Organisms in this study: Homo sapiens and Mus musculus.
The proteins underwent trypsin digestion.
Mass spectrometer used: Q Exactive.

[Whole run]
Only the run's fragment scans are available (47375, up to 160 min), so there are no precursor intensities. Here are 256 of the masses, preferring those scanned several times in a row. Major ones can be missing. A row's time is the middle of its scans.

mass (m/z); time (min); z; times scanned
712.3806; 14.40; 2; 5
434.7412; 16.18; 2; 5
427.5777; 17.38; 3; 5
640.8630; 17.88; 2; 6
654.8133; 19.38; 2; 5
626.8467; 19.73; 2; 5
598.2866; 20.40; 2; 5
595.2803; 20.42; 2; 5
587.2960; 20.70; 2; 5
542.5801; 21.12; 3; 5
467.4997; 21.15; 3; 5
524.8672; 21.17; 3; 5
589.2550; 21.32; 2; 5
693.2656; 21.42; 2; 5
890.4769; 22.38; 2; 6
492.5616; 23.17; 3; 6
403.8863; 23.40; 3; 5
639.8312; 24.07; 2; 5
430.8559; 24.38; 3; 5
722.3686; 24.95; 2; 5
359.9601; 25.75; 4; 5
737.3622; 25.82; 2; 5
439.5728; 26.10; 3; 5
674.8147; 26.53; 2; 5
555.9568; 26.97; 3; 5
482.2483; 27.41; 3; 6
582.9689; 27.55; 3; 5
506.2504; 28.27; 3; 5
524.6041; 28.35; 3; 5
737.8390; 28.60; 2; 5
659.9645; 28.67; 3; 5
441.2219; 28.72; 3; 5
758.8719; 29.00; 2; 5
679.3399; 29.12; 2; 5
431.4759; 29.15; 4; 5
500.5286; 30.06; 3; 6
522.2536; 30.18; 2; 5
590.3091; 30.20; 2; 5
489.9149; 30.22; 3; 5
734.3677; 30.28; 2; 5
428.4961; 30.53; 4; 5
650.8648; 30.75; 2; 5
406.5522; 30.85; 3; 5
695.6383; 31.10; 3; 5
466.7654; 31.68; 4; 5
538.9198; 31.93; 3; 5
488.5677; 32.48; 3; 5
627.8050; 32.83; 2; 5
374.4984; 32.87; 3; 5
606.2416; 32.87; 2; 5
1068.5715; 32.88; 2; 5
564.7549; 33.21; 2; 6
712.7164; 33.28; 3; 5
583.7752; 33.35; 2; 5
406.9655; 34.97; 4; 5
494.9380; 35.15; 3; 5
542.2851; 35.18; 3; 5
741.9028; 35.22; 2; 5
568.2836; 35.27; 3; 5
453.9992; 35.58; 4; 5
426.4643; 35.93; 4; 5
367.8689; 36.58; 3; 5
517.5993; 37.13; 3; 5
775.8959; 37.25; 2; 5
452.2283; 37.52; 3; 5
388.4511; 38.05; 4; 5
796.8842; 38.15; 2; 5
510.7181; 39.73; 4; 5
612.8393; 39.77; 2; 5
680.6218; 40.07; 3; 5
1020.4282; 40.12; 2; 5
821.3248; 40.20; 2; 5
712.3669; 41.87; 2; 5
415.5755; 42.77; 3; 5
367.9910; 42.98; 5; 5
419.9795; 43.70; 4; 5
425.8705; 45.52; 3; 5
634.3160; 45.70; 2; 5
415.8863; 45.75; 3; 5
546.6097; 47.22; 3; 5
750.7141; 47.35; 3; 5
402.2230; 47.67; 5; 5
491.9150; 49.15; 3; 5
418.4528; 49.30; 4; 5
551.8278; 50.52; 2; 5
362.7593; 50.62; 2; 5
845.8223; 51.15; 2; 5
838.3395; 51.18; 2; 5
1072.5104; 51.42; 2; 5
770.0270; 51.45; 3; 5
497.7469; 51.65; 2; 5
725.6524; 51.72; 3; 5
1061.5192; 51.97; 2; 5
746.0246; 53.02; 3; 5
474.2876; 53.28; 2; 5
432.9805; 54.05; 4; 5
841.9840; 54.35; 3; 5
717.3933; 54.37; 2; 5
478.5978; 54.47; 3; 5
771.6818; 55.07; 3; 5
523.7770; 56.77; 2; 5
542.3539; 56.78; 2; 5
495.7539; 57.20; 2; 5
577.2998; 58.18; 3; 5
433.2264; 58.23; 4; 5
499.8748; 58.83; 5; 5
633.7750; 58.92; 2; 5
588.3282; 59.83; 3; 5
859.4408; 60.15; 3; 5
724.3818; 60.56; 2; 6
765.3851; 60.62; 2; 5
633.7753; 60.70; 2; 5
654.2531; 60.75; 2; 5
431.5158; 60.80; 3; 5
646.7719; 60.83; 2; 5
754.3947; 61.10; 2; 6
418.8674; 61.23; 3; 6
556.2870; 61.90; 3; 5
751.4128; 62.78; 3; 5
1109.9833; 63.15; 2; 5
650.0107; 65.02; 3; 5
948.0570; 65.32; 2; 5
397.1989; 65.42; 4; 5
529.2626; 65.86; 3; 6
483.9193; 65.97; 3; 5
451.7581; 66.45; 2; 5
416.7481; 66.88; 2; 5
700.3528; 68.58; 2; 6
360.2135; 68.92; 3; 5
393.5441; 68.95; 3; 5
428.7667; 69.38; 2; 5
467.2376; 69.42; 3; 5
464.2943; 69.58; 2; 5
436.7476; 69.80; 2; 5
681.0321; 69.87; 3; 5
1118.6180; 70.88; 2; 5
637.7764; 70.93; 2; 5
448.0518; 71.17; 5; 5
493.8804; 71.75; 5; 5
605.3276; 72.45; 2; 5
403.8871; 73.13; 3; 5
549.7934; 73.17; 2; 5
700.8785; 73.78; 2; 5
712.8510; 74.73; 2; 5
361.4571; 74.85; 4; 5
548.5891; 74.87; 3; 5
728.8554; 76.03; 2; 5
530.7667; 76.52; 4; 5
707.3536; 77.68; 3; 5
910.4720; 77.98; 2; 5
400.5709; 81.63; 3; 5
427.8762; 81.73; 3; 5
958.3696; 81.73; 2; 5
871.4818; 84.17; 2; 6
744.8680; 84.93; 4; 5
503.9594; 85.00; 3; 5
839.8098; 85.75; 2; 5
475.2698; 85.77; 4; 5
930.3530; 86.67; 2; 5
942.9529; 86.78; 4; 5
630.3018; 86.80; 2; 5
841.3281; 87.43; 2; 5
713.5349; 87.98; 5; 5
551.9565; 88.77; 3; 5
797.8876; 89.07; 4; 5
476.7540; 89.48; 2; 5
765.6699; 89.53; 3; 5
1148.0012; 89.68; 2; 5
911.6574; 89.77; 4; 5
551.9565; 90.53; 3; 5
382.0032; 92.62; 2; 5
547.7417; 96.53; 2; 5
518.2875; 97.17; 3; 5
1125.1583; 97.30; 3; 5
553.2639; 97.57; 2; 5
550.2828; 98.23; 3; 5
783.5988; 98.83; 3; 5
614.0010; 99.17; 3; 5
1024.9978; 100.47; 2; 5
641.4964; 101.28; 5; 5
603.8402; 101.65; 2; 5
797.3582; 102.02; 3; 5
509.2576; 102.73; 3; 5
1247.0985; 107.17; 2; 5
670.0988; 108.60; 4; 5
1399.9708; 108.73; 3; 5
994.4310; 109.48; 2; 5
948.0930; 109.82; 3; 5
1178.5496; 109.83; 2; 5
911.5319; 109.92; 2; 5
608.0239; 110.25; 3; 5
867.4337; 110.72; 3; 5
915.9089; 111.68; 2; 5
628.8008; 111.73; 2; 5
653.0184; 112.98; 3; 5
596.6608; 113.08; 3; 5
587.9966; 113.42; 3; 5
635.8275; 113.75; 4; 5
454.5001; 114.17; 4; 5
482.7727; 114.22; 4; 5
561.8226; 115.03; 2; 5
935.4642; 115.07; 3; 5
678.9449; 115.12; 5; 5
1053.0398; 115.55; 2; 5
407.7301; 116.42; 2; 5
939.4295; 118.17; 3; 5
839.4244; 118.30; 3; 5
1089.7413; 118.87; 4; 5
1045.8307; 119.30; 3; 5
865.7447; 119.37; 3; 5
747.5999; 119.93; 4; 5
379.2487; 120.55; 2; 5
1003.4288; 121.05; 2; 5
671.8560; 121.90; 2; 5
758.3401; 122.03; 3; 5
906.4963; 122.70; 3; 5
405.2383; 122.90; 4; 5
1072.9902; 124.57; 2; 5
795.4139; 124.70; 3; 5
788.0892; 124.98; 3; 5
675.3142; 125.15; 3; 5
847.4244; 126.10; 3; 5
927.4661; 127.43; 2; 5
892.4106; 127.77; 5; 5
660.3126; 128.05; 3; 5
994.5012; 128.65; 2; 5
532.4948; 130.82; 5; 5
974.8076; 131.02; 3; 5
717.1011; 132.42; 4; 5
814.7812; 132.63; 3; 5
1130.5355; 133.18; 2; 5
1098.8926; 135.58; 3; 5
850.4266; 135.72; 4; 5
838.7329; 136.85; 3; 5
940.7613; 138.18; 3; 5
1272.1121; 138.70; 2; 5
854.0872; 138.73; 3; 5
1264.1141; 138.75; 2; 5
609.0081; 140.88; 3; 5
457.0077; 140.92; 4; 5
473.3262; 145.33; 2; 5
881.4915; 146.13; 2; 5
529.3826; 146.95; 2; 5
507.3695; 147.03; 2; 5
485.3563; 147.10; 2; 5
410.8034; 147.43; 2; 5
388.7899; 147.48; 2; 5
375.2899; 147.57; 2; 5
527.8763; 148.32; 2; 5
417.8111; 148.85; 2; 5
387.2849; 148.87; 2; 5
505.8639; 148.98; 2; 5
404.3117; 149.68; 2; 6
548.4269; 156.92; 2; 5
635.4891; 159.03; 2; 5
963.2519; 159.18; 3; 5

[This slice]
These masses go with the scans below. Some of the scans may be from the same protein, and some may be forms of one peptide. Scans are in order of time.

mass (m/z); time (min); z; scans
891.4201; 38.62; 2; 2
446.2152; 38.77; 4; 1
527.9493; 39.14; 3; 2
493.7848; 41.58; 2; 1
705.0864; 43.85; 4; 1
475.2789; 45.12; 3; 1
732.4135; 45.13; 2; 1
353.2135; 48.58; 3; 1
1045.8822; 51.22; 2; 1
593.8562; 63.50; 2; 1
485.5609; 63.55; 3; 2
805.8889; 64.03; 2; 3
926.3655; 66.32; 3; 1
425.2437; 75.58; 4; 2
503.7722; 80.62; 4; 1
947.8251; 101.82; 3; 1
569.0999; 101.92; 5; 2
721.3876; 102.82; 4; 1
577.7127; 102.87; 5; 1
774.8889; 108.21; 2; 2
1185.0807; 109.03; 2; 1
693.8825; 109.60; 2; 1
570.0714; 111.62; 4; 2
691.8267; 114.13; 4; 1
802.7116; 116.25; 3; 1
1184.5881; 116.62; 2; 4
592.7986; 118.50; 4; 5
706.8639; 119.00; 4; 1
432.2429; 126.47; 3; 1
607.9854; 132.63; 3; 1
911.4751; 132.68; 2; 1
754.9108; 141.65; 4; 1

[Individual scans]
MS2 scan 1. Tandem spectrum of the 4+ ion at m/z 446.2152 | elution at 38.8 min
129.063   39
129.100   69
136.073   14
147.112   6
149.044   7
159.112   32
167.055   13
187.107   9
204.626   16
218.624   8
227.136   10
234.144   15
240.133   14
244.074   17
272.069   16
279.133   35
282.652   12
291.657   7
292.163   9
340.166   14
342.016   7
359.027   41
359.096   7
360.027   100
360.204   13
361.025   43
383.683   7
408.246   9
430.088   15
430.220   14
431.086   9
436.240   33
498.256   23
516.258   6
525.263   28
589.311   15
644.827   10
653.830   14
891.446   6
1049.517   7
Peaks accounted for:
147.11,y1
234.14,y2
272.07,b2-H2O
360.20,y6^2
498.26,y14^3
516.26,y10-H2O^2
525.26,y10^2
589.31,y11^2
644.83,y12-H2O^2
653.83,y12^2
891.45,y8
1049.52,y10
Best candidate: EC[Carbamidomethyl]SVEKGTGDSLRESK (almost certain)

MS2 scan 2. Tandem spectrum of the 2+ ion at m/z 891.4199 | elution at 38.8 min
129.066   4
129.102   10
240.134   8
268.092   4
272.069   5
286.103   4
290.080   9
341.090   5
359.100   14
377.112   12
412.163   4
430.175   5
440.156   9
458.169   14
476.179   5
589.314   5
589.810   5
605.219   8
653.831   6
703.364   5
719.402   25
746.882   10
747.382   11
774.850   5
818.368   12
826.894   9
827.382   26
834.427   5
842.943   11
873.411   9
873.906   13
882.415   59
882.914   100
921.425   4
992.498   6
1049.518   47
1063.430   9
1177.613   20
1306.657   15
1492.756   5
Same neutral mass as scan 1, at another charge and at about the same time. Recurring here: scan 1's y10, y11^2 and y12^2.
Peaks accounted for:
129.10,y1-H2O
272.07,b2-H2O
290.08,b2
359.10,b3-H2O
377.11,b3
458.17,b4-H2O
476.18,b4
589.31,y11^2
589.81,y11^2 M+1
605.22,b5
653.83,y12^2
703.36,y13^2
719.40,y6
746.88,y14^2
747.38,y14^2 M+1
774.85,b14^2
818.37,b15^2
826.89,y15^2
834.43,y7
882.42,prec-H2O^2
882.91,prec-NH3^2
992.50,y9
1049.52,y10
1063.43,b10
1177.61,y11
1306.66,y12
1492.76,y14
Best candidate: EC[Carbamidomethyl]SVEKGTGDSLRESK (almost certain)

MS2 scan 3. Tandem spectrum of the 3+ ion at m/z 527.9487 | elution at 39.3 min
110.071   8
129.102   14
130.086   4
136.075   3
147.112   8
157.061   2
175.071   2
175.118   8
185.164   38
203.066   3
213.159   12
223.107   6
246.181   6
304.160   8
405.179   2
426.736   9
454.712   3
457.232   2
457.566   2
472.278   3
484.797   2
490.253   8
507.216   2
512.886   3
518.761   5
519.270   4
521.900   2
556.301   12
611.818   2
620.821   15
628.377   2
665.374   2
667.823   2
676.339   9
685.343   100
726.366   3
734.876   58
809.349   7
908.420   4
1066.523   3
Peaks accounted for:
110.07,Imm-H
175.12,y1
185.16,a2
213.16,b2
304.16,y2
457.23,y10^3
457.57,y10^3 M+1
490.25,y11^3
556.30,y8^2
611.82,y9-H2O^2
620.82,y9^2
676.34,y10-H2O^2
685.34,y10^2
726.37,y11-NH3^2
734.88,y11^2
Best candidate: IVEEQRKIH[Oxidation]EER (more likely than not)

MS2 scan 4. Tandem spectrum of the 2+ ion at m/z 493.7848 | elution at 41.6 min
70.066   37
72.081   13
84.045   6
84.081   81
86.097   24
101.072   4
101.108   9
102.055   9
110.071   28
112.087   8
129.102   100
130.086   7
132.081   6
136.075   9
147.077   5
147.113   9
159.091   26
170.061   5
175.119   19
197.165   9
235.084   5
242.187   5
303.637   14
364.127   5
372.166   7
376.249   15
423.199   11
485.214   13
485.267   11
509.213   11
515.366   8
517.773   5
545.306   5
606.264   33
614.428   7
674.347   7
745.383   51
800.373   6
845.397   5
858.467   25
Peaks accounted for:
84.05,Imm-E-H2O
84.08,Imm-K-NH3
86.10,Imm-L/I
101.07,Imm-Q
101.11,a1
102.06,Imm-E
112.09,Imm-R-NH3
175.12,y1
242.19,b2
485.27,prec-NH3^2
545.31,y4
674.35,y5
745.38,y6
858.47,y7
Best candidate: KLAEEQLR (almost certain)

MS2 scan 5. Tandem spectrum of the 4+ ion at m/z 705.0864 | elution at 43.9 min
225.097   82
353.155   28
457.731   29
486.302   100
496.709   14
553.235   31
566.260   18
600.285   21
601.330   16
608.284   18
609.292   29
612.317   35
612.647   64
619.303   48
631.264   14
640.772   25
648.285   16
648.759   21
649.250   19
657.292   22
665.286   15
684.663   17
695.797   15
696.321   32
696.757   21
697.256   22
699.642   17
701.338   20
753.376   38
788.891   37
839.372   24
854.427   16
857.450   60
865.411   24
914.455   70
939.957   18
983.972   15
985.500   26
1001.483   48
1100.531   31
Peaks accounted for:
225.10,b2
353.16,b3
457.73,y8^2
486.30,y4
601.33,y5
648.29,b13-NH3^2
701.34,y13-NH3^2
753.38,y14^2
788.89,y15^2
914.46,y8
939.96,y18^2
1001.48,y9
Best candidate: SHQGEKNASSSQASTSTKSPSEDPLTR (highly likely)

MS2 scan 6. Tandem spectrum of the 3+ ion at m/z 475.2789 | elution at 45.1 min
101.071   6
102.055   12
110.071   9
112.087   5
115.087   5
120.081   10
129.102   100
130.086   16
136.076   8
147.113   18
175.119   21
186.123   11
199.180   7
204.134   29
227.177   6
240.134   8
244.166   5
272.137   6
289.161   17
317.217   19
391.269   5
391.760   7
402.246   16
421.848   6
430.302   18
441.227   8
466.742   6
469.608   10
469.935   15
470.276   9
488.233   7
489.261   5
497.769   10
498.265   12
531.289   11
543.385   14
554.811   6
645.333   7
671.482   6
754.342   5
Peaks accounted for:
101.07,a1
102.06,Imm-E
129.10,y1-H2O
130.09,y1-NH3
147.11,y1
186.12,y2-H2O
204.13,y2
317.22,y3
391.76,y7-NH3^2
430.30,y4
441.23,b7^2
469.61,prec-NH3^3
489.26,b8-NH3^2
497.77,b8^2
543.39,y5
671.48,y6
Best candidate: QQKE[Dehydrated]EQKIILGK (about even) or QQKEE[Dehydrated]QKIILGK (about even)
The doubt is over which residue is modified.

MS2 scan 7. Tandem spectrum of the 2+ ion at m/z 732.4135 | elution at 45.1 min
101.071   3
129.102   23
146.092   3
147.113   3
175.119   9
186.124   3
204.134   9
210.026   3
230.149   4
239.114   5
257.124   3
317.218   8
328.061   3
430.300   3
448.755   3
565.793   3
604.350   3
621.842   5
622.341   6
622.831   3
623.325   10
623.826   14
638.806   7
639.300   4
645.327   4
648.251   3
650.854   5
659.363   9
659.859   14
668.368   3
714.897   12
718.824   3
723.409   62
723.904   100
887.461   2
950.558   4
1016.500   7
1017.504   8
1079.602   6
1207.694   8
Peaks accounted for:
101.07,a1
129.10,y1-H2O
147.11,y1
186.12,y2-H2O
204.13,y2
239.11,b2-H2O
257.12,b2
317.22,y3
430.30,y4
565.79,b9-NH3^2
604.35,y10^2
621.84,b10-H2O^2
622.34,b10-NH3^2
648.25,b5-NH3
650.85,b11-NH3^2
659.36,b11^2
659.86,y11-NH3^2
723.41,prec-H2O^2
723.90,prec-NH3^2
950.56,y8
1016.50,b8-H2O
1017.50,b8-NH3
1079.60,y9
1207.69,y10
Best candidate: QQKEEQKIILGK, carrying a sodium ion in place of a proton (+21.982 Da) at an undetermined site (highly likely)

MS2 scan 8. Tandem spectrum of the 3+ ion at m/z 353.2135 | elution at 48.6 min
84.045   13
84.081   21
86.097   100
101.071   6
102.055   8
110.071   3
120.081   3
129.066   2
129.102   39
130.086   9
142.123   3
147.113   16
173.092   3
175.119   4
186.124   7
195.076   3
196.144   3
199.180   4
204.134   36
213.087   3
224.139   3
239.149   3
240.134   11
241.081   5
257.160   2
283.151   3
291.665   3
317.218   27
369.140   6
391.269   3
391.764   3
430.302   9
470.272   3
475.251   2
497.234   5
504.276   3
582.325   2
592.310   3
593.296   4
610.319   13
Compared with scan 7, the neutral mass is about 406.19 Da lighter. The peaks in common include that scan's y1, y2, y3 and y4.
Peaks accounted for:
84.05,Imm-E-H2O
84.08,Imm-K-NH3
86.10,Imm-L/I
101.07,Imm-Q
102.06,a1
129.10,y1-H2O
130.09,y1-NH3
147.11,y1
186.12,y2-H2O
204.13,y2
241.08,b2-H2O
257.16,internal QK
317.22,y3
369.14,b3-H2O
391.76,y7-NH3^2
430.30,y4
497.23,b4-H2O
610.32,b5-H2O
Best candidate: EEQKIILGK (almost certain)

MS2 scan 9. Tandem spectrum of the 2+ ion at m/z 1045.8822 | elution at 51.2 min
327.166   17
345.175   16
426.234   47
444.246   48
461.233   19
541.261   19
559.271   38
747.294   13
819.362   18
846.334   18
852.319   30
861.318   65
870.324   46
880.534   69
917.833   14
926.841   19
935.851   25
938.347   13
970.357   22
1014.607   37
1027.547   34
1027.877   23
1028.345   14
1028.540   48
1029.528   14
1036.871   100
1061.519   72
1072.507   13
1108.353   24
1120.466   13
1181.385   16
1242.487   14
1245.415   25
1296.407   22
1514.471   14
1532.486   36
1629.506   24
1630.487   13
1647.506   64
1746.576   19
Peaks accounted for:
327.17,b3-H2O
345.18,b3
426.23,b4-H2O
444.25,b4
541.26,b5-H2O
559.27,b5
747.29,b13^2
846.33,b8
861.32,b15-H2O^2
870.32,b15^2
926.84,b16-H2O^2
935.85,b16^2
970.36,b17-H2O^2
1036.87,prec-H2O^2
1108.35,y9
1120.47,b10
1245.42,y10
1514.47,y13-H2O
1532.49,y13
1629.51,y14-H2O
1630.49,y14-NH3
1647.51,y14
1746.58,y15
Best candidate: ESKVN[Deamidated]GDDHHEEDMDMSD (almost certain)

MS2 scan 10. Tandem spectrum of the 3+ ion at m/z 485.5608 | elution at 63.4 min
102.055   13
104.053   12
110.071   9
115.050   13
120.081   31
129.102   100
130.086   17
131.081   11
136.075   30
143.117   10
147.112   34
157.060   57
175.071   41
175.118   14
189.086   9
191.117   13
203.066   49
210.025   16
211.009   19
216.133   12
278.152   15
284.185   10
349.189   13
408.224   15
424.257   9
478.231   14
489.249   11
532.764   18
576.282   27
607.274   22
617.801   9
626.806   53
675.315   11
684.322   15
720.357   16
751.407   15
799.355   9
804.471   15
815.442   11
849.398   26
Peaks accounted for:
102.06,Imm-E
104.05,Imm-M
129.10,y1-H2O
130.09,y1-NH3
147.11,y1
175.07,a2
189.09,internal TS
203.07,b2
216.13,internal SK
278.15,y2
349.19,y3
478.23,y4
489.25,y8^2
532.76,y9^2
576.28,y10^2
607.27,y5
617.80,y11-H2O^2
626.81,y11^2
675.32,y12-H2O^2
684.32,y12^2
720.36,y6
849.40,y7
Best candidate: SDTSSKEIEEAMK (almost certain)

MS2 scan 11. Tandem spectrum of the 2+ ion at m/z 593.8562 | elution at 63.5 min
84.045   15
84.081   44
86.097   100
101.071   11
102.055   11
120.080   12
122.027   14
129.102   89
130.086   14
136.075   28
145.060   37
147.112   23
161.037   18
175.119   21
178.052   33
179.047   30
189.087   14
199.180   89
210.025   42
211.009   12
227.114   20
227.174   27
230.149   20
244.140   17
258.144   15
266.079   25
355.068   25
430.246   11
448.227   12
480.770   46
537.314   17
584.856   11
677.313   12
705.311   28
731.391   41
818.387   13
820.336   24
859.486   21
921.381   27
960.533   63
Peaks accounted for:
84.05,Imm-E-H2O
84.08,Imm-K-NH3
86.10,Imm-L/I
101.07,Imm-Q
102.06,Imm-E
129.10,y1-H2O
130.09,y1-NH3
147.11,y1
199.18,a2
227.17,b2
230.15,internal TK
258.14,y2-H2O
430.25,y7^2
480.77,y8^2
537.31,y9^2
731.39,y6
859.49,y7
960.53,y8
Best candidate: LITKDLVQEK (almost certain)

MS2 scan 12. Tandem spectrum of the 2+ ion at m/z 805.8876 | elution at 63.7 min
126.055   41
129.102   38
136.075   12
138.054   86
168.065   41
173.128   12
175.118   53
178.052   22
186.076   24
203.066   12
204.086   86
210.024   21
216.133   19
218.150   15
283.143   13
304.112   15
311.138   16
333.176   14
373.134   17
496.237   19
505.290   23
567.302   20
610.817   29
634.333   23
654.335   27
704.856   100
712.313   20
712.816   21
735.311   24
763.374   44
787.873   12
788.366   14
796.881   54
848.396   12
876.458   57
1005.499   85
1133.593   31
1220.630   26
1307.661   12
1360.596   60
Against scan 10, the neutral mass is about 156.10 Da heavier. Shared peaks include that scan's b2. Shifted by that mass: that scan's y3 to 505.29 (y4 here), y4 to 634.33 (y5 here), y5 to 763.37 (y6 here), y6 to 876.46 (y7 here), y7 to 1005.50 (y8 here).
Peaks accounted for:
175.12,y1
203.07,b2
216.13,internal SK
304.11,b3
373.13,b4-H2O
505.29,y4
567.30,y9^2
610.82,y10^2
634.33,y5
654.34,y11^2
704.86,y12^2
735.31,b7
763.37,y6
796.88,prec-H2O^2
848.40,b8
876.46,y7
1005.50,y8
1133.59,y9
1220.63,y10
1307.66,y11
Best candidate: SDTSSKEIEEAMKR (almost certain)

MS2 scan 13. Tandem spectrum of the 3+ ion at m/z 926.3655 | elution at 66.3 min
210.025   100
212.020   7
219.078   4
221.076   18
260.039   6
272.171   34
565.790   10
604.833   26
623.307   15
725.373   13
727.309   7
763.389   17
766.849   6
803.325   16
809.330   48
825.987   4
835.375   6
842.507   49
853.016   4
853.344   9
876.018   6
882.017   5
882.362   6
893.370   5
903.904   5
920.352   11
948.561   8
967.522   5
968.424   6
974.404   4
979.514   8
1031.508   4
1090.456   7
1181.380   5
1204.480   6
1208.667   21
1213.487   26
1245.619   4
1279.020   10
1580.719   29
Compared with scan 9, this peptide measures about 686.32 Da heavier. Shifted by that mass, divided by the ion's charge: that scan's b3 to 1031.51 (b10 here), b5 to 1245.62 (b12 here), b13^2 to 1090.46 (b20^2 here), b15^2 to 1213.49 (b22^2 here), b16^2 to 1279.02 (b23^2 here).
Peaks accounted for:
221.08,y2
565.79,b11^2
623.31,b12^2
766.85,b15^2
835.38,b16^2
903.90,b17^2
920.35,prec-H2O^3
968.42,b18^2
1031.51,b10
1090.46,b20^2
1204.48,b22-H2O^2
1213.49,b22^2
1245.62,b12
1279.02,b23^2
Best candidate: GTGDSLRESKVN[Deamidated]GDDHHEEDMDMSD (highly likely)

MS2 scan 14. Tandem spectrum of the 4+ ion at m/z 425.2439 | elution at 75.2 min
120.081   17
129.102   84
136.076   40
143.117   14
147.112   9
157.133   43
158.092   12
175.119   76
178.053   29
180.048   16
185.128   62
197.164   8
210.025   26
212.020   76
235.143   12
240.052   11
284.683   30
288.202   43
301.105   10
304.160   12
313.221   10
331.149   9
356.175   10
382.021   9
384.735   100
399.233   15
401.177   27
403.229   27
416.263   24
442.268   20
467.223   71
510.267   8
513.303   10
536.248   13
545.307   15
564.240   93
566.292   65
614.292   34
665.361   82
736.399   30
Peaks accounted for:
158.09,y1-NH3
175.12,y1
288.20,y2
313.22,b3
399.23,y3-NH3
416.26,y3
442.27,b4
513.30,b5
545.31,y4
Best candidate: KIAEAQAKLAEEQLR (almost certain)

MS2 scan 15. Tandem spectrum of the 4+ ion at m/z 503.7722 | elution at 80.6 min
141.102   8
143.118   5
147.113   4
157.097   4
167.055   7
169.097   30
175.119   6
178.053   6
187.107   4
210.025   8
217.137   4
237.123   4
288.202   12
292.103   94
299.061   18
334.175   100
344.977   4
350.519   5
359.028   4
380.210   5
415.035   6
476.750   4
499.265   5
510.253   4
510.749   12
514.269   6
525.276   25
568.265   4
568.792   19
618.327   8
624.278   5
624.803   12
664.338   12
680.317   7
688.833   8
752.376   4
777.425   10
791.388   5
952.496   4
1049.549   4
Peaks accounted for:
147.11,y1
350.52,y10^3
380.21,b8-H2O^2
476.75,y9^2
499.27,prec-H2O^4
525.28,y10^2
568.79,y11^2
618.33,y12^2
624.28,y6
664.34,b7
752.38,y7
777.43,b8
952.50,y9
1049.55,y10
Best candidate: LN[Deamidated]HVAAGLVSPSLKSDTSSK (more likely than not)

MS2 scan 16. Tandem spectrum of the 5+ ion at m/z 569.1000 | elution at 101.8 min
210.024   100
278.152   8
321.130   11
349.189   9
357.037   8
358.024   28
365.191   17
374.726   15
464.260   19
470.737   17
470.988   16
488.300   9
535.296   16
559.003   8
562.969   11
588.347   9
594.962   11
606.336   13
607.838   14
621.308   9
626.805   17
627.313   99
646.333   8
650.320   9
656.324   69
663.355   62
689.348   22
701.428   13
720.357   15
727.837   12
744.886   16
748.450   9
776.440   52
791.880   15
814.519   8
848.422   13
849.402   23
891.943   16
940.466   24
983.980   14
Against scan 10, this peptide measures about 1386.80 Da heavier. Shared peaks include scan 10's y2, y3, y6, y7 and y11^2.
Peaks accounted for:
278.15,y2
349.19,y3
365.19,b3
464.26,b4
535.30,b5
594.96,y16^3
606.34,b6
626.81,y11^2
627.31,y17^3
646.33,b7-NH3
656.32,y18^3
663.36,b7
689.35,y19^3
720.36,y6
727.84,y13^2
776.44,b8
791.88,y14^2
848.42,y15^2
849.40,y7
891.94,y16^2
940.47,y17^2
983.98,y18^2
Best candidate: LNHVAAGLVSPSLKSDTSSKEIEEAMK (almost certain)

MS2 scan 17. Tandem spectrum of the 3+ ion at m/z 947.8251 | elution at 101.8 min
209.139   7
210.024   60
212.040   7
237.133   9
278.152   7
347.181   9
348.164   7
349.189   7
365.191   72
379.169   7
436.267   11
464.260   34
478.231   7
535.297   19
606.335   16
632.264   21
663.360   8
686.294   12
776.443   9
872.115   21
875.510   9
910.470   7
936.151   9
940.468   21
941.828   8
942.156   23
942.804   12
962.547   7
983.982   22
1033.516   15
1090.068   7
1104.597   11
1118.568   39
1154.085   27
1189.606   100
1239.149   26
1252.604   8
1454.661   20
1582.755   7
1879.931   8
The same neutral mass as scan 16, at another charge and at about the same time. The peaks in common include that scan's b5, b6, b7, b8, y2, y3, y17^2 and y18^2.
Peaks accounted for:
209.14,internal HV-CO
237.13,internal HV
278.15,y2
347.18,b3-H2O
348.16,b3-NH3
349.19,y3
365.19,b3
436.27,a4
464.26,b4
478.23,y4
535.30,b5
606.34,b6
663.36,b7
776.44,b8
872.12,y25^3
875.51,b9
940.47,y17^2
941.83,prec-H2O^3
942.16,prec-NH3^3
962.55,b10
983.98,y18^2
1033.52,y19^2
1090.07,y20^2
1118.57,y21^2
1154.09,y22^2
1189.61,y23^2
1239.15,y24^2
1252.60,y11
1454.66,y13
1582.76,y14
1879.93,y17
Best candidate: LNHVAAGLVSPSLKSDTSSKEIEEAMK (almost certain)

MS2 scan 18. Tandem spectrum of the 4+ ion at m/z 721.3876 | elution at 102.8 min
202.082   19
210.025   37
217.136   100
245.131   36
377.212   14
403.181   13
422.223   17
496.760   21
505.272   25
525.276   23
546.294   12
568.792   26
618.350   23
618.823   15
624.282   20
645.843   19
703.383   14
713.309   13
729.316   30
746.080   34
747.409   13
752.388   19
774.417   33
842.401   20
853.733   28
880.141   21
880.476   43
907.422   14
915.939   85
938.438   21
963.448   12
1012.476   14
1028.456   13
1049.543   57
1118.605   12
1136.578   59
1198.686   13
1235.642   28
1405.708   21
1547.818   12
Peaks accounted for:
217.14,a2
245.13,b2
403.18,internal STVD
422.22,y4
525.28,y10^2
568.79,y11^2
618.82,b11^2
624.28,y6
703.38,y14^2
746.08,y22^3
774.42,y16^2
880.14,y26^3
880.48,y26^3 M+1
1049.54,y10
1118.61,y22^2
1136.58,y11
1235.64,y12
1547.82,y16
Best candidate: LMSTVDPKLNHVAAGLVSPSLKSDTSSK (highly likely)

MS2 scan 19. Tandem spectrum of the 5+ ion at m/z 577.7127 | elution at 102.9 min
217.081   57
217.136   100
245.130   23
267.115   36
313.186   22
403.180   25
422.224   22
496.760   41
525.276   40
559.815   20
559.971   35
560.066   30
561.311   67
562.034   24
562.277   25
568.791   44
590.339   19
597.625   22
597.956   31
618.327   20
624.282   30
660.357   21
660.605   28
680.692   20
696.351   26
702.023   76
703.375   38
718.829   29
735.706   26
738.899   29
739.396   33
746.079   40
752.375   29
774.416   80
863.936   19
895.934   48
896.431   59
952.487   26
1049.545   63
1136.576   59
Peaks accounted for:
217.08,internal DT
217.14,a2
245.13,b2
313.19,internal AAGL
403.18,internal STVD
422.22,y4
525.28,y10^2
568.79,y11^2
590.34,internal PKLNH
618.33,y12^2
624.28,y6
703.38,y14^2
738.90,y15^2
739.40,b14^2
746.08,y22^3
752.38,y7
774.42,y16^2
952.49,y9
1049.55,y10
1136.58,y11
Best candidate: LMSTVDPKLNHVAAGLVSPSLKSDTSSK picked at isotope +2 (highly likely)

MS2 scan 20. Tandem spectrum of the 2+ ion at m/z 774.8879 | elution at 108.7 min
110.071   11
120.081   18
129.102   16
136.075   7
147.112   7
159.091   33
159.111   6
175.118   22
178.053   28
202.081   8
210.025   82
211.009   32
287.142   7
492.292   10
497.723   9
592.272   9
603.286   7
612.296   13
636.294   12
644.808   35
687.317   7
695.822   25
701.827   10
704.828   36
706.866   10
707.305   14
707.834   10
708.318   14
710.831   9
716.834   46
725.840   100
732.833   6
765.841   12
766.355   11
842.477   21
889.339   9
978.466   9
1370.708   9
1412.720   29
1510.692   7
Peaks accounted for:
120.08,Imm-F
175.12,y1
592.27,b5
636.29,y12-NH3^2
644.81,y12^2
707.31,b6
842.48,y8
Best candidate: LFPPDDSPLPVSSR with a sodium ion in place of a proton (+21.982 Da) (unlocalised) (about even)

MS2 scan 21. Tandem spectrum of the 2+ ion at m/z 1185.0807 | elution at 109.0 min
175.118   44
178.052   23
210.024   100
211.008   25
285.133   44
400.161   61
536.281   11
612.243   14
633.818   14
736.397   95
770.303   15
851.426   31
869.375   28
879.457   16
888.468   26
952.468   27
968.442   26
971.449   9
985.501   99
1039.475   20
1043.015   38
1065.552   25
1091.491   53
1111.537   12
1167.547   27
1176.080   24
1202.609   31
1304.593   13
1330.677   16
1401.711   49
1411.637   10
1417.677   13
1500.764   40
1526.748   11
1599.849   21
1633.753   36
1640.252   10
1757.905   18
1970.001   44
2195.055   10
Peaks accounted for:
175.12,y1
285.13,b2
400.16,b3
536.28,y4
612.24,b5
736.40,y6
770.30,b7
851.43,y7
869.38,b8
879.46,y16^2
952.47,y8
968.44,b9
985.50,y18^2
1039.48,b10
1043.02,y19^2
1065.55,y9
1111.54,y20^2
1167.55,b11
1176.08,prec-H2O^2
1202.61,y10
1304.59,b12
1330.68,y11
1401.71,y12
1417.68,b13
1500.76,y13
1599.85,y14
1633.75,b15
1757.91,y16
1970.00,y18
2195.06,b20
Best candidate: FHDPDSAVVAQHLTN[Deamidated]TVFVDR (almost certain)

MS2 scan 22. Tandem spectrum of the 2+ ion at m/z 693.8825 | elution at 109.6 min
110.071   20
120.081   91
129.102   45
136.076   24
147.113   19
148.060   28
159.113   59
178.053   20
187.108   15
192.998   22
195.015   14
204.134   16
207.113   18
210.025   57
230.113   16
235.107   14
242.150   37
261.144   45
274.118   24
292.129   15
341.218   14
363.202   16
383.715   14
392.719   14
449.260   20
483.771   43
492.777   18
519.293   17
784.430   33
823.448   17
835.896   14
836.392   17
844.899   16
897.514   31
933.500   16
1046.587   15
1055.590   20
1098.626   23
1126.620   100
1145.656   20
Peaks accounted for:
148.06,y1
230.11,internal SAA
261.14,y2
383.72,b7-H2O^2
392.72,b7^2
449.26,b8^2
483.77,b9-H2O^2
492.78,b9^2
519.29,b10-H2O^2
784.43,b7
897.51,b8
1055.59,b10
1098.63,a11
1126.62,b11
Best candidate: VREAQSLISAAIE (almost certain)

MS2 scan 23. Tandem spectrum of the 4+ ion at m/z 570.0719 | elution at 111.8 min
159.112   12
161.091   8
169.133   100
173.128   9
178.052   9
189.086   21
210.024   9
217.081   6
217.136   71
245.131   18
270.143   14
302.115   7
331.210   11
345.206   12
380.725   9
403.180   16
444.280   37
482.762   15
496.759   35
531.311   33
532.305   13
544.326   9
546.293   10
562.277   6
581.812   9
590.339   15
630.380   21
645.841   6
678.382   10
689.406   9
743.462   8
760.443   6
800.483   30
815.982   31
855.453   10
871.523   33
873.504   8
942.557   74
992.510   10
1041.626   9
Compared with scan 18, the neutral mass is about 605.26 Da lighter. Recurring here: scan 18's b2. Moved by the same mass, divided by the ion's charge: scan 18's y10 to 444.28 (y4 here), y11 to 531.31 (y5 here), y12 to 630.38 (y6 here), y16 to 942.56 (y10 here), y22^2 to 815.98 (y16^2 here).
Peaks accounted for:
161.09,internal ST-CO
189.09,internal ST
217.14,a2
245.13,b2
403.18,internal STVD
444.28,y4
531.31,y5
544.33,y16^3
590.34,internal PKLNH
630.38,y6
678.38,y20^3
689.41,internal PKLNHV
743.46,y7
800.48,y8
815.98,y16^2
871.52,y9
873.50,y17^2
942.56,y10
1041.63,y11
Best candidate: LMSTVDPKLNHVAAGLVSPSLK (almost certain)

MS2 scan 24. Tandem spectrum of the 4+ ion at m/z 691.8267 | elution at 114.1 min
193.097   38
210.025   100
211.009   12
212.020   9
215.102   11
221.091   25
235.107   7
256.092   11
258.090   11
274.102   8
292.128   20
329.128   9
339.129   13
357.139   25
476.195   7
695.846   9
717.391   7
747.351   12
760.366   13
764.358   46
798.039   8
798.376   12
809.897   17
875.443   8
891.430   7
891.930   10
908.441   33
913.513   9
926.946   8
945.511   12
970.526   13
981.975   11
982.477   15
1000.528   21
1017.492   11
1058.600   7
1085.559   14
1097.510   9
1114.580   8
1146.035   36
Peaks accounted for:
215.10,b2
256.09,internal N[Deamidated]GT-H2O
274.10,internal N[Deamidated]GT
329.13,internal PC[Carbamidomethyl]A
476.20,internal PC[Carbamidomethyl]AF
747.35,y7
764.36,y20^3
798.04,y21^3
798.38,y21^3 M+1
875.44,y8
908.44,y16^2
970.53,y9-H2O
981.98,y17^2
982.48,y17^2 M+1
1017.49,y18^2
1097.51,y19^2
1146.04,y20^2
Best candidate: VN[Deamidated]GTTPC[Carbamidomethyl]AFPTHYEEALKDEEKAGV (highly likely)

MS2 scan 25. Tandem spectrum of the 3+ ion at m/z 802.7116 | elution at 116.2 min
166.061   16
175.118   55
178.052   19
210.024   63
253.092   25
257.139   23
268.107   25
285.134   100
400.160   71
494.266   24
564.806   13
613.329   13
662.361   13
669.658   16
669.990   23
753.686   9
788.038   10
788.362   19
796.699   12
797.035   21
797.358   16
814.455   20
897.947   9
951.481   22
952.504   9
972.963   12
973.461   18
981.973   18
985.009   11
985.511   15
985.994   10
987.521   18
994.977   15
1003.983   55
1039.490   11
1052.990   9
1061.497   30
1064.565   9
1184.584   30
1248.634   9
Peaks accounted for: nothing assigned
Best candidate: no confident match

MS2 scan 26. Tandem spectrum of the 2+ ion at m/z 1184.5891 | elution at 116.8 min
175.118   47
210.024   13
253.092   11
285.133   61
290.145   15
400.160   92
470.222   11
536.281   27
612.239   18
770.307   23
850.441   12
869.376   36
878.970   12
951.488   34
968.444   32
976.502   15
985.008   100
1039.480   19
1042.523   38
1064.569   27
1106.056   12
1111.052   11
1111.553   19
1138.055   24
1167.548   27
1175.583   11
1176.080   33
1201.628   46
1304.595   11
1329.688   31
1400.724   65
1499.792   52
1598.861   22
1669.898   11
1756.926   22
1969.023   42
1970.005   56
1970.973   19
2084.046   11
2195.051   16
Compared with scan 21, this peptide measures about 0.98 Da lighter. The peaks in common include that scan's b7, b8, b9, b10, b11, b12, y1 and y4. Moved by the same mass: that scan's y7 to 850.44, y8 to 951.49, y9 to 1064.57, y10 to 1201.63, y11 to 1329.69.
Peaks accounted for:
175.12,y1
253.09,internal HD
285.13,b2
290.15,y2
400.16,b3
470.22,internal PDSAV
536.28,y4
612.24,b5
770.31,b7
850.44,y7
869.38,b8
878.97,y16^2
951.49,y8
968.44,b9
976.50,y18-NH3^2
985.01,y18^2
1039.48,b10
1042.52,y19^2
1064.57,y9
1111.05,y20^2
1111.55,y20^2 M+1
1167.55,b11
1175.58,prec-H2O^2
1176.08,prec-NH3^2
1201.63,y10
1304.60,b12
1329.69,y11
1400.72,y12
1499.79,y13
1598.86,y14
1669.90,y15
1756.93,y16
1969.02,y18
2084.05,y19
Best candidate: FHDPDSAVVAQHLTNTVFVDR (almost certain)

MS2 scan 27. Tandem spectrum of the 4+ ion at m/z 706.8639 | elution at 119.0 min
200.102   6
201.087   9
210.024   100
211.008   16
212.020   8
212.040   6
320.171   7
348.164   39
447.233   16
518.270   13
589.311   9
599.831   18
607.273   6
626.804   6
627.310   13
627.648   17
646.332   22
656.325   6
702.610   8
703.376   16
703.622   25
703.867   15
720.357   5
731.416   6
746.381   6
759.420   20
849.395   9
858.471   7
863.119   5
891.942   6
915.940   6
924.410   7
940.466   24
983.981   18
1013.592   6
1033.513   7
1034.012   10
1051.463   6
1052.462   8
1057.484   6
Relative to scan 17, the neutral mass is about 17.03 Da lighter. Shared peaks include scan 17's y17^2, y18^2 and y19^2. Moved by the same mass: that scan's b3 to 348.16, b4 to 447.23, b5 to 518.27, b6 to 589.31, b7 to 646.33.
Peaks accounted for:
200.10,internal AAG
201.09,internal EA
320.17,a3
348.16,b3
447.23,b4
518.27,b5
589.31,b6
607.27,y5
626.80,y11^2
627.31,y17^3
627.65,y17^3 M+1
646.33,b7
656.33,y18^3
702.61,prec-NH3^4
720.36,y6
731.42,a8
759.42,b8
849.40,y7
858.47,b9
891.94,y16^2
940.47,y17^2
983.98,y18^2
1033.51,y19^2
1034.01,y19^2 M+1
Best candidate: LN[Ammonia-loss]HVAAGLVSPSLKSDTSSKEIEEAMK (more likely than not)

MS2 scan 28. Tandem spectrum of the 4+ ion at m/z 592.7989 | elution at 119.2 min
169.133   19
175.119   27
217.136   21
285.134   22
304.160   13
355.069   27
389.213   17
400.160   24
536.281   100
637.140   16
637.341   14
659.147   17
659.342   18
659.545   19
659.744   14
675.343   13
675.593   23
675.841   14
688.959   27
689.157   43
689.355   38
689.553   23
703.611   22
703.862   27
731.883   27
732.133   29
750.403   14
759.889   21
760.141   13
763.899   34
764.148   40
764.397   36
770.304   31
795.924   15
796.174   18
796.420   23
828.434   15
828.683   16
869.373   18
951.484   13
The same neutral mass as scan 26, in a different charge state, but 2 min later. The peaks in common include that scan's b2, b3, b7, b8, y1, y4 and y8.
Peaks accounted for:
175.12,y1
285.13,b2
389.21,y3
400.16,b3
536.28,y4
750.40,y13^2
770.30,b7
869.37,b8
951.48,y8
Best candidate: FHDPDSAVVAQHLTNTVFVDR (highly likely)

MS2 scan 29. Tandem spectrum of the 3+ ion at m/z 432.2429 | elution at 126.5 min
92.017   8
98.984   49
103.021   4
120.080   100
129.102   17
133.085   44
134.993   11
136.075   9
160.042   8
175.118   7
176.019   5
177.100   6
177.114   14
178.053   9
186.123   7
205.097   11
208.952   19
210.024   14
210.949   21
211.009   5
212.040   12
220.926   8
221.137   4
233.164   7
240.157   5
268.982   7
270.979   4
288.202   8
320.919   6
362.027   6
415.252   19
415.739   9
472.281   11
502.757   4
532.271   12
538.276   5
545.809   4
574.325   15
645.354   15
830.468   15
Peaks accounted for:
120.08,Imm-F
175.12,y1
177.10,a2
205.10,b2
288.20,y2
415.74,y7^2
472.28,y8^2
532.27,y4
545.81,y9^2
574.33,y10^2
645.35,y5
830.47,y7
Best candidate: FGFLGKIDELR (almost certain)

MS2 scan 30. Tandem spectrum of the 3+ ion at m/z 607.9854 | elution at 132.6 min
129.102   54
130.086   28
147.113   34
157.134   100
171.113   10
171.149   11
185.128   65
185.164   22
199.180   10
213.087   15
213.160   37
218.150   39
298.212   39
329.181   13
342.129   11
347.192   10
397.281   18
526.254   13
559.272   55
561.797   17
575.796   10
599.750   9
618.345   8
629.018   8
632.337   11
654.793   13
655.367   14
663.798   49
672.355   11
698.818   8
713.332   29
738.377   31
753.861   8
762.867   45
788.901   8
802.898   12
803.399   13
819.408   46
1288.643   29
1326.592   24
Peaks accounted for:
129.10,y1-H2O
130.09,y1-NH3
147.11,y1
157.13,a2
185.13,b2
185.16,internal IV-CO
213.09,internal PD
213.16,internal IV
218.15,y2
298.21,b3
329.18,y3-H2O
342.13,internal PDE
347.19,y3
397.28,b4
559.27,y5
654.79,y12-H2O^2
663.80,y12^2
672.36,y6
713.33,y13^2
753.86,y14-H2O^2
762.87,y14^2
819.41,y15^2
1326.59,y12
Best candidate: ALIVVPYAEGVIPDEAK plus a potassium ion in place of a proton (+37.956 Da), site not determined (highly likely)

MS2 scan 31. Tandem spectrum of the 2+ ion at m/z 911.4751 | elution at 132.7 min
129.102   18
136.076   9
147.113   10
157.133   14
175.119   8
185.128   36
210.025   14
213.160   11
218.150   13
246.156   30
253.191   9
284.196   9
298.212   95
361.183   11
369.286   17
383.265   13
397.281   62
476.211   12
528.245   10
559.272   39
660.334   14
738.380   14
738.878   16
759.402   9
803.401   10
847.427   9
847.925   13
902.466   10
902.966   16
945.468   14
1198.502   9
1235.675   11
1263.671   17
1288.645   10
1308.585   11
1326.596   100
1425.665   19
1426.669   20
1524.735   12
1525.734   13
Peaks accounted for:
129.10,y1-H2O
136.08,Imm-Y
147.11,y1
157.13,a2
185.13,b2
213.16,internal IV
218.15,y2
298.21,b3
369.29,a4
397.28,b4
559.27,y5
902.47,prec-H2O^2
902.97,prec-NH3^2
1235.68,a12
1263.67,b12
1308.59,y12-H2O
1326.60,y12
1425.67,y13
1426.67,y13 M+1
1524.74,y14
1525.73,y14 M+1
Best candidate: ALIVVPYAEGVIPDEAK, carrying a potassium ion in place of a proton (+37.956 Da) at an undetermined site (about even)

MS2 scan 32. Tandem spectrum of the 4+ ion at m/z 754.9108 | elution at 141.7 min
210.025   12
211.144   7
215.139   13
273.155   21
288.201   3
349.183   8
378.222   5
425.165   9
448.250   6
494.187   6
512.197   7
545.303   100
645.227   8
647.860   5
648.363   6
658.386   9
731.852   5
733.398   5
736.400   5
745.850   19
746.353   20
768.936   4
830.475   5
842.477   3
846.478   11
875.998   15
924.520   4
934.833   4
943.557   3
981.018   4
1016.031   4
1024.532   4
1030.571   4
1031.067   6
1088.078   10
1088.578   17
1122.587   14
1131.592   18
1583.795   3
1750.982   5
Peaks accounted for:
211.14,internal PL
215.14,b2
273.16,y5^2
349.18,y3
378.22,y7^2
425.17,internal PPDD
448.25,y4
512.20,internal PPDDS
545.30,y5
658.39,y6
736.40,b7
842.48,y8
846.48,b8-H2O
876.00,b15^2
924.52,b16^2
934.83,y25^3
1030.57,b18^2
1031.07,b18^2 M+1
1088.08,b19^2
1088.58,b19^2 M+1
1122.59,b20-H2O^2
1131.59,b20^2
1750.98,b15
Best candidate: TLFGFLGKIDELRLFPPDDSPLPVSSR (highly likely)

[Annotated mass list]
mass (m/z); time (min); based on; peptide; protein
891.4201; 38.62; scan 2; EC[Carbamidomethyl]SVEKGTGDSLRESK; SRSF11
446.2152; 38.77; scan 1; EC[Carbamidomethyl]SVEKGTGDSLRESK; SRSF11
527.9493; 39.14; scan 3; IVEEQRKIH[Oxidation]EER (uncertain); ARGLU1, if the peptide is right
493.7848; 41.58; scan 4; KLAEEQLR; ARGLU1
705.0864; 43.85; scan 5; SHQGEKNASSSQASTSTKSPSEDPLTR; MAGEB2
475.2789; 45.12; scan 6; QQKE[Dehydrated]EQKIILGK (site uncertain); ARGLU1
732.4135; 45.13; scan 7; QQKEEQKIILGK with a sodium ion in place of a proton (+21.982 Da); the site is not settled; ARGLU1
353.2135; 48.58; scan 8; EEQKIILGK; ARGLU1
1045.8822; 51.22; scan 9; ESKVN[Deamidated]GDDHHEEDMDMSD; SRSF11
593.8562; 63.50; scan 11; LITKDLVQEK; MAGEB2
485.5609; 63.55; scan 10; SDTSSKEIEEAMK; SRSF11
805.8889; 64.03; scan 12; SDTSSKEIEEAMKR; SRSF11
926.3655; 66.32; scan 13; GTGDSLRESKVN[Deamidated]GDDHHEEDMDMSD; SRSF11
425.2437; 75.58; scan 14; KIAEAQAKLAEEQLR; ARGLU1
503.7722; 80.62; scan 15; LN[Deamidated]HVAAGLVSPSLKSDTSSK (uncertain); SRSF11, if the peptide is right
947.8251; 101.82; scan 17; LNHVAAGLVSPSLKSDTSSKEIEEAMK; SRSF11
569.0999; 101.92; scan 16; LNHVAAGLVSPSLKSDTSSKEIEEAMK; SRSF11
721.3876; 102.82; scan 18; LMSTVDPKLNHVAAGLVSPSLKSDTSSK; SRSF11
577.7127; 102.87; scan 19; LMSTVDPKLNHVAAGLVSPSLKSDTSSK picked at isotope +2; SRSF11
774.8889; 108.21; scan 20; LFPPDDSPLPVSSR, carrying a sodium ion in place of a proton (+21.982 Da) at an undetermined site (only a guess); SRSF11, if the peptide is right
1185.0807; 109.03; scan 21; FHDPDSAVVAQHLTN[Deamidated]TVFVDR; SRSF11
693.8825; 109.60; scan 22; VREAQSLISAAIE; SRSF11
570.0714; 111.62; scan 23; LMSTVDPKLNHVAAGLVSPSLK; SRSF11
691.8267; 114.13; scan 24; VN[Deamidated]GTTPC[Carbamidomethyl]AFPTHYEEALKDEEKAGV; MAGEB2
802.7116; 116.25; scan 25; no label; -
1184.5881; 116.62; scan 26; FHDPDSAVVAQHLTNTVFVDR; SRSF11
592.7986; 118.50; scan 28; FHDPDSAVVAQHLTNTVFVDR; SRSF11
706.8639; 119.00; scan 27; LN[Ammonia-loss]HVAAGLVSPSLKSDTSSKEIEEAMK (uncertain); SRSF11, if the peptide is right
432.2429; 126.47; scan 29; FGFLGKIDELR; SRSF11
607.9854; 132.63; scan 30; ALIVVPYAEGVIPDEAK plus a potassium ion in place of a proton (+37.956 Da), site not determined; SRSF11
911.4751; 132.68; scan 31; ALIVVPYAEGVIPDEAK + a potassium ion in place of a proton (+37.956 Da) (site open) (only a guess); SRSF11, if the peptide is right
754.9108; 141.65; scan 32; TLFGFLGKIDELRLFPPDDSPLPVSSR; SRSF11

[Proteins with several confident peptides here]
- Scans 1, 2, 9, 10, 12, 13, 16, 17, 18, 19, 21, 22, 23, 26, 28, 29, 30 and 32: 13 peptides of Serine/arginine-rich splicing factor 11 (SRSF11, Q05519, Homo sapiens). These scans cover residues 51-77, 83-120, 190-238 and 454-484 of its 484 residues. Scans 15, 20, 27 and 31 may belong here too.
- Scans 4, 6, 7, 8 and 14: 4 peptides of Arginine and glutamate-rich protein 1 (ARGLU1, Q9NWB6, Homo sapiens). These scans cover residues 211-225 and 247-258 of its 273 residues. Scan 3 may belong here too.
- Scans 5, 11 and 24: 3 peptides of Melanoma-associated antigen B2 (MAGEB2, O15479, Homo sapiens). These scans cover residues 87-113, 247-256 and 295-319 of its 319 residues.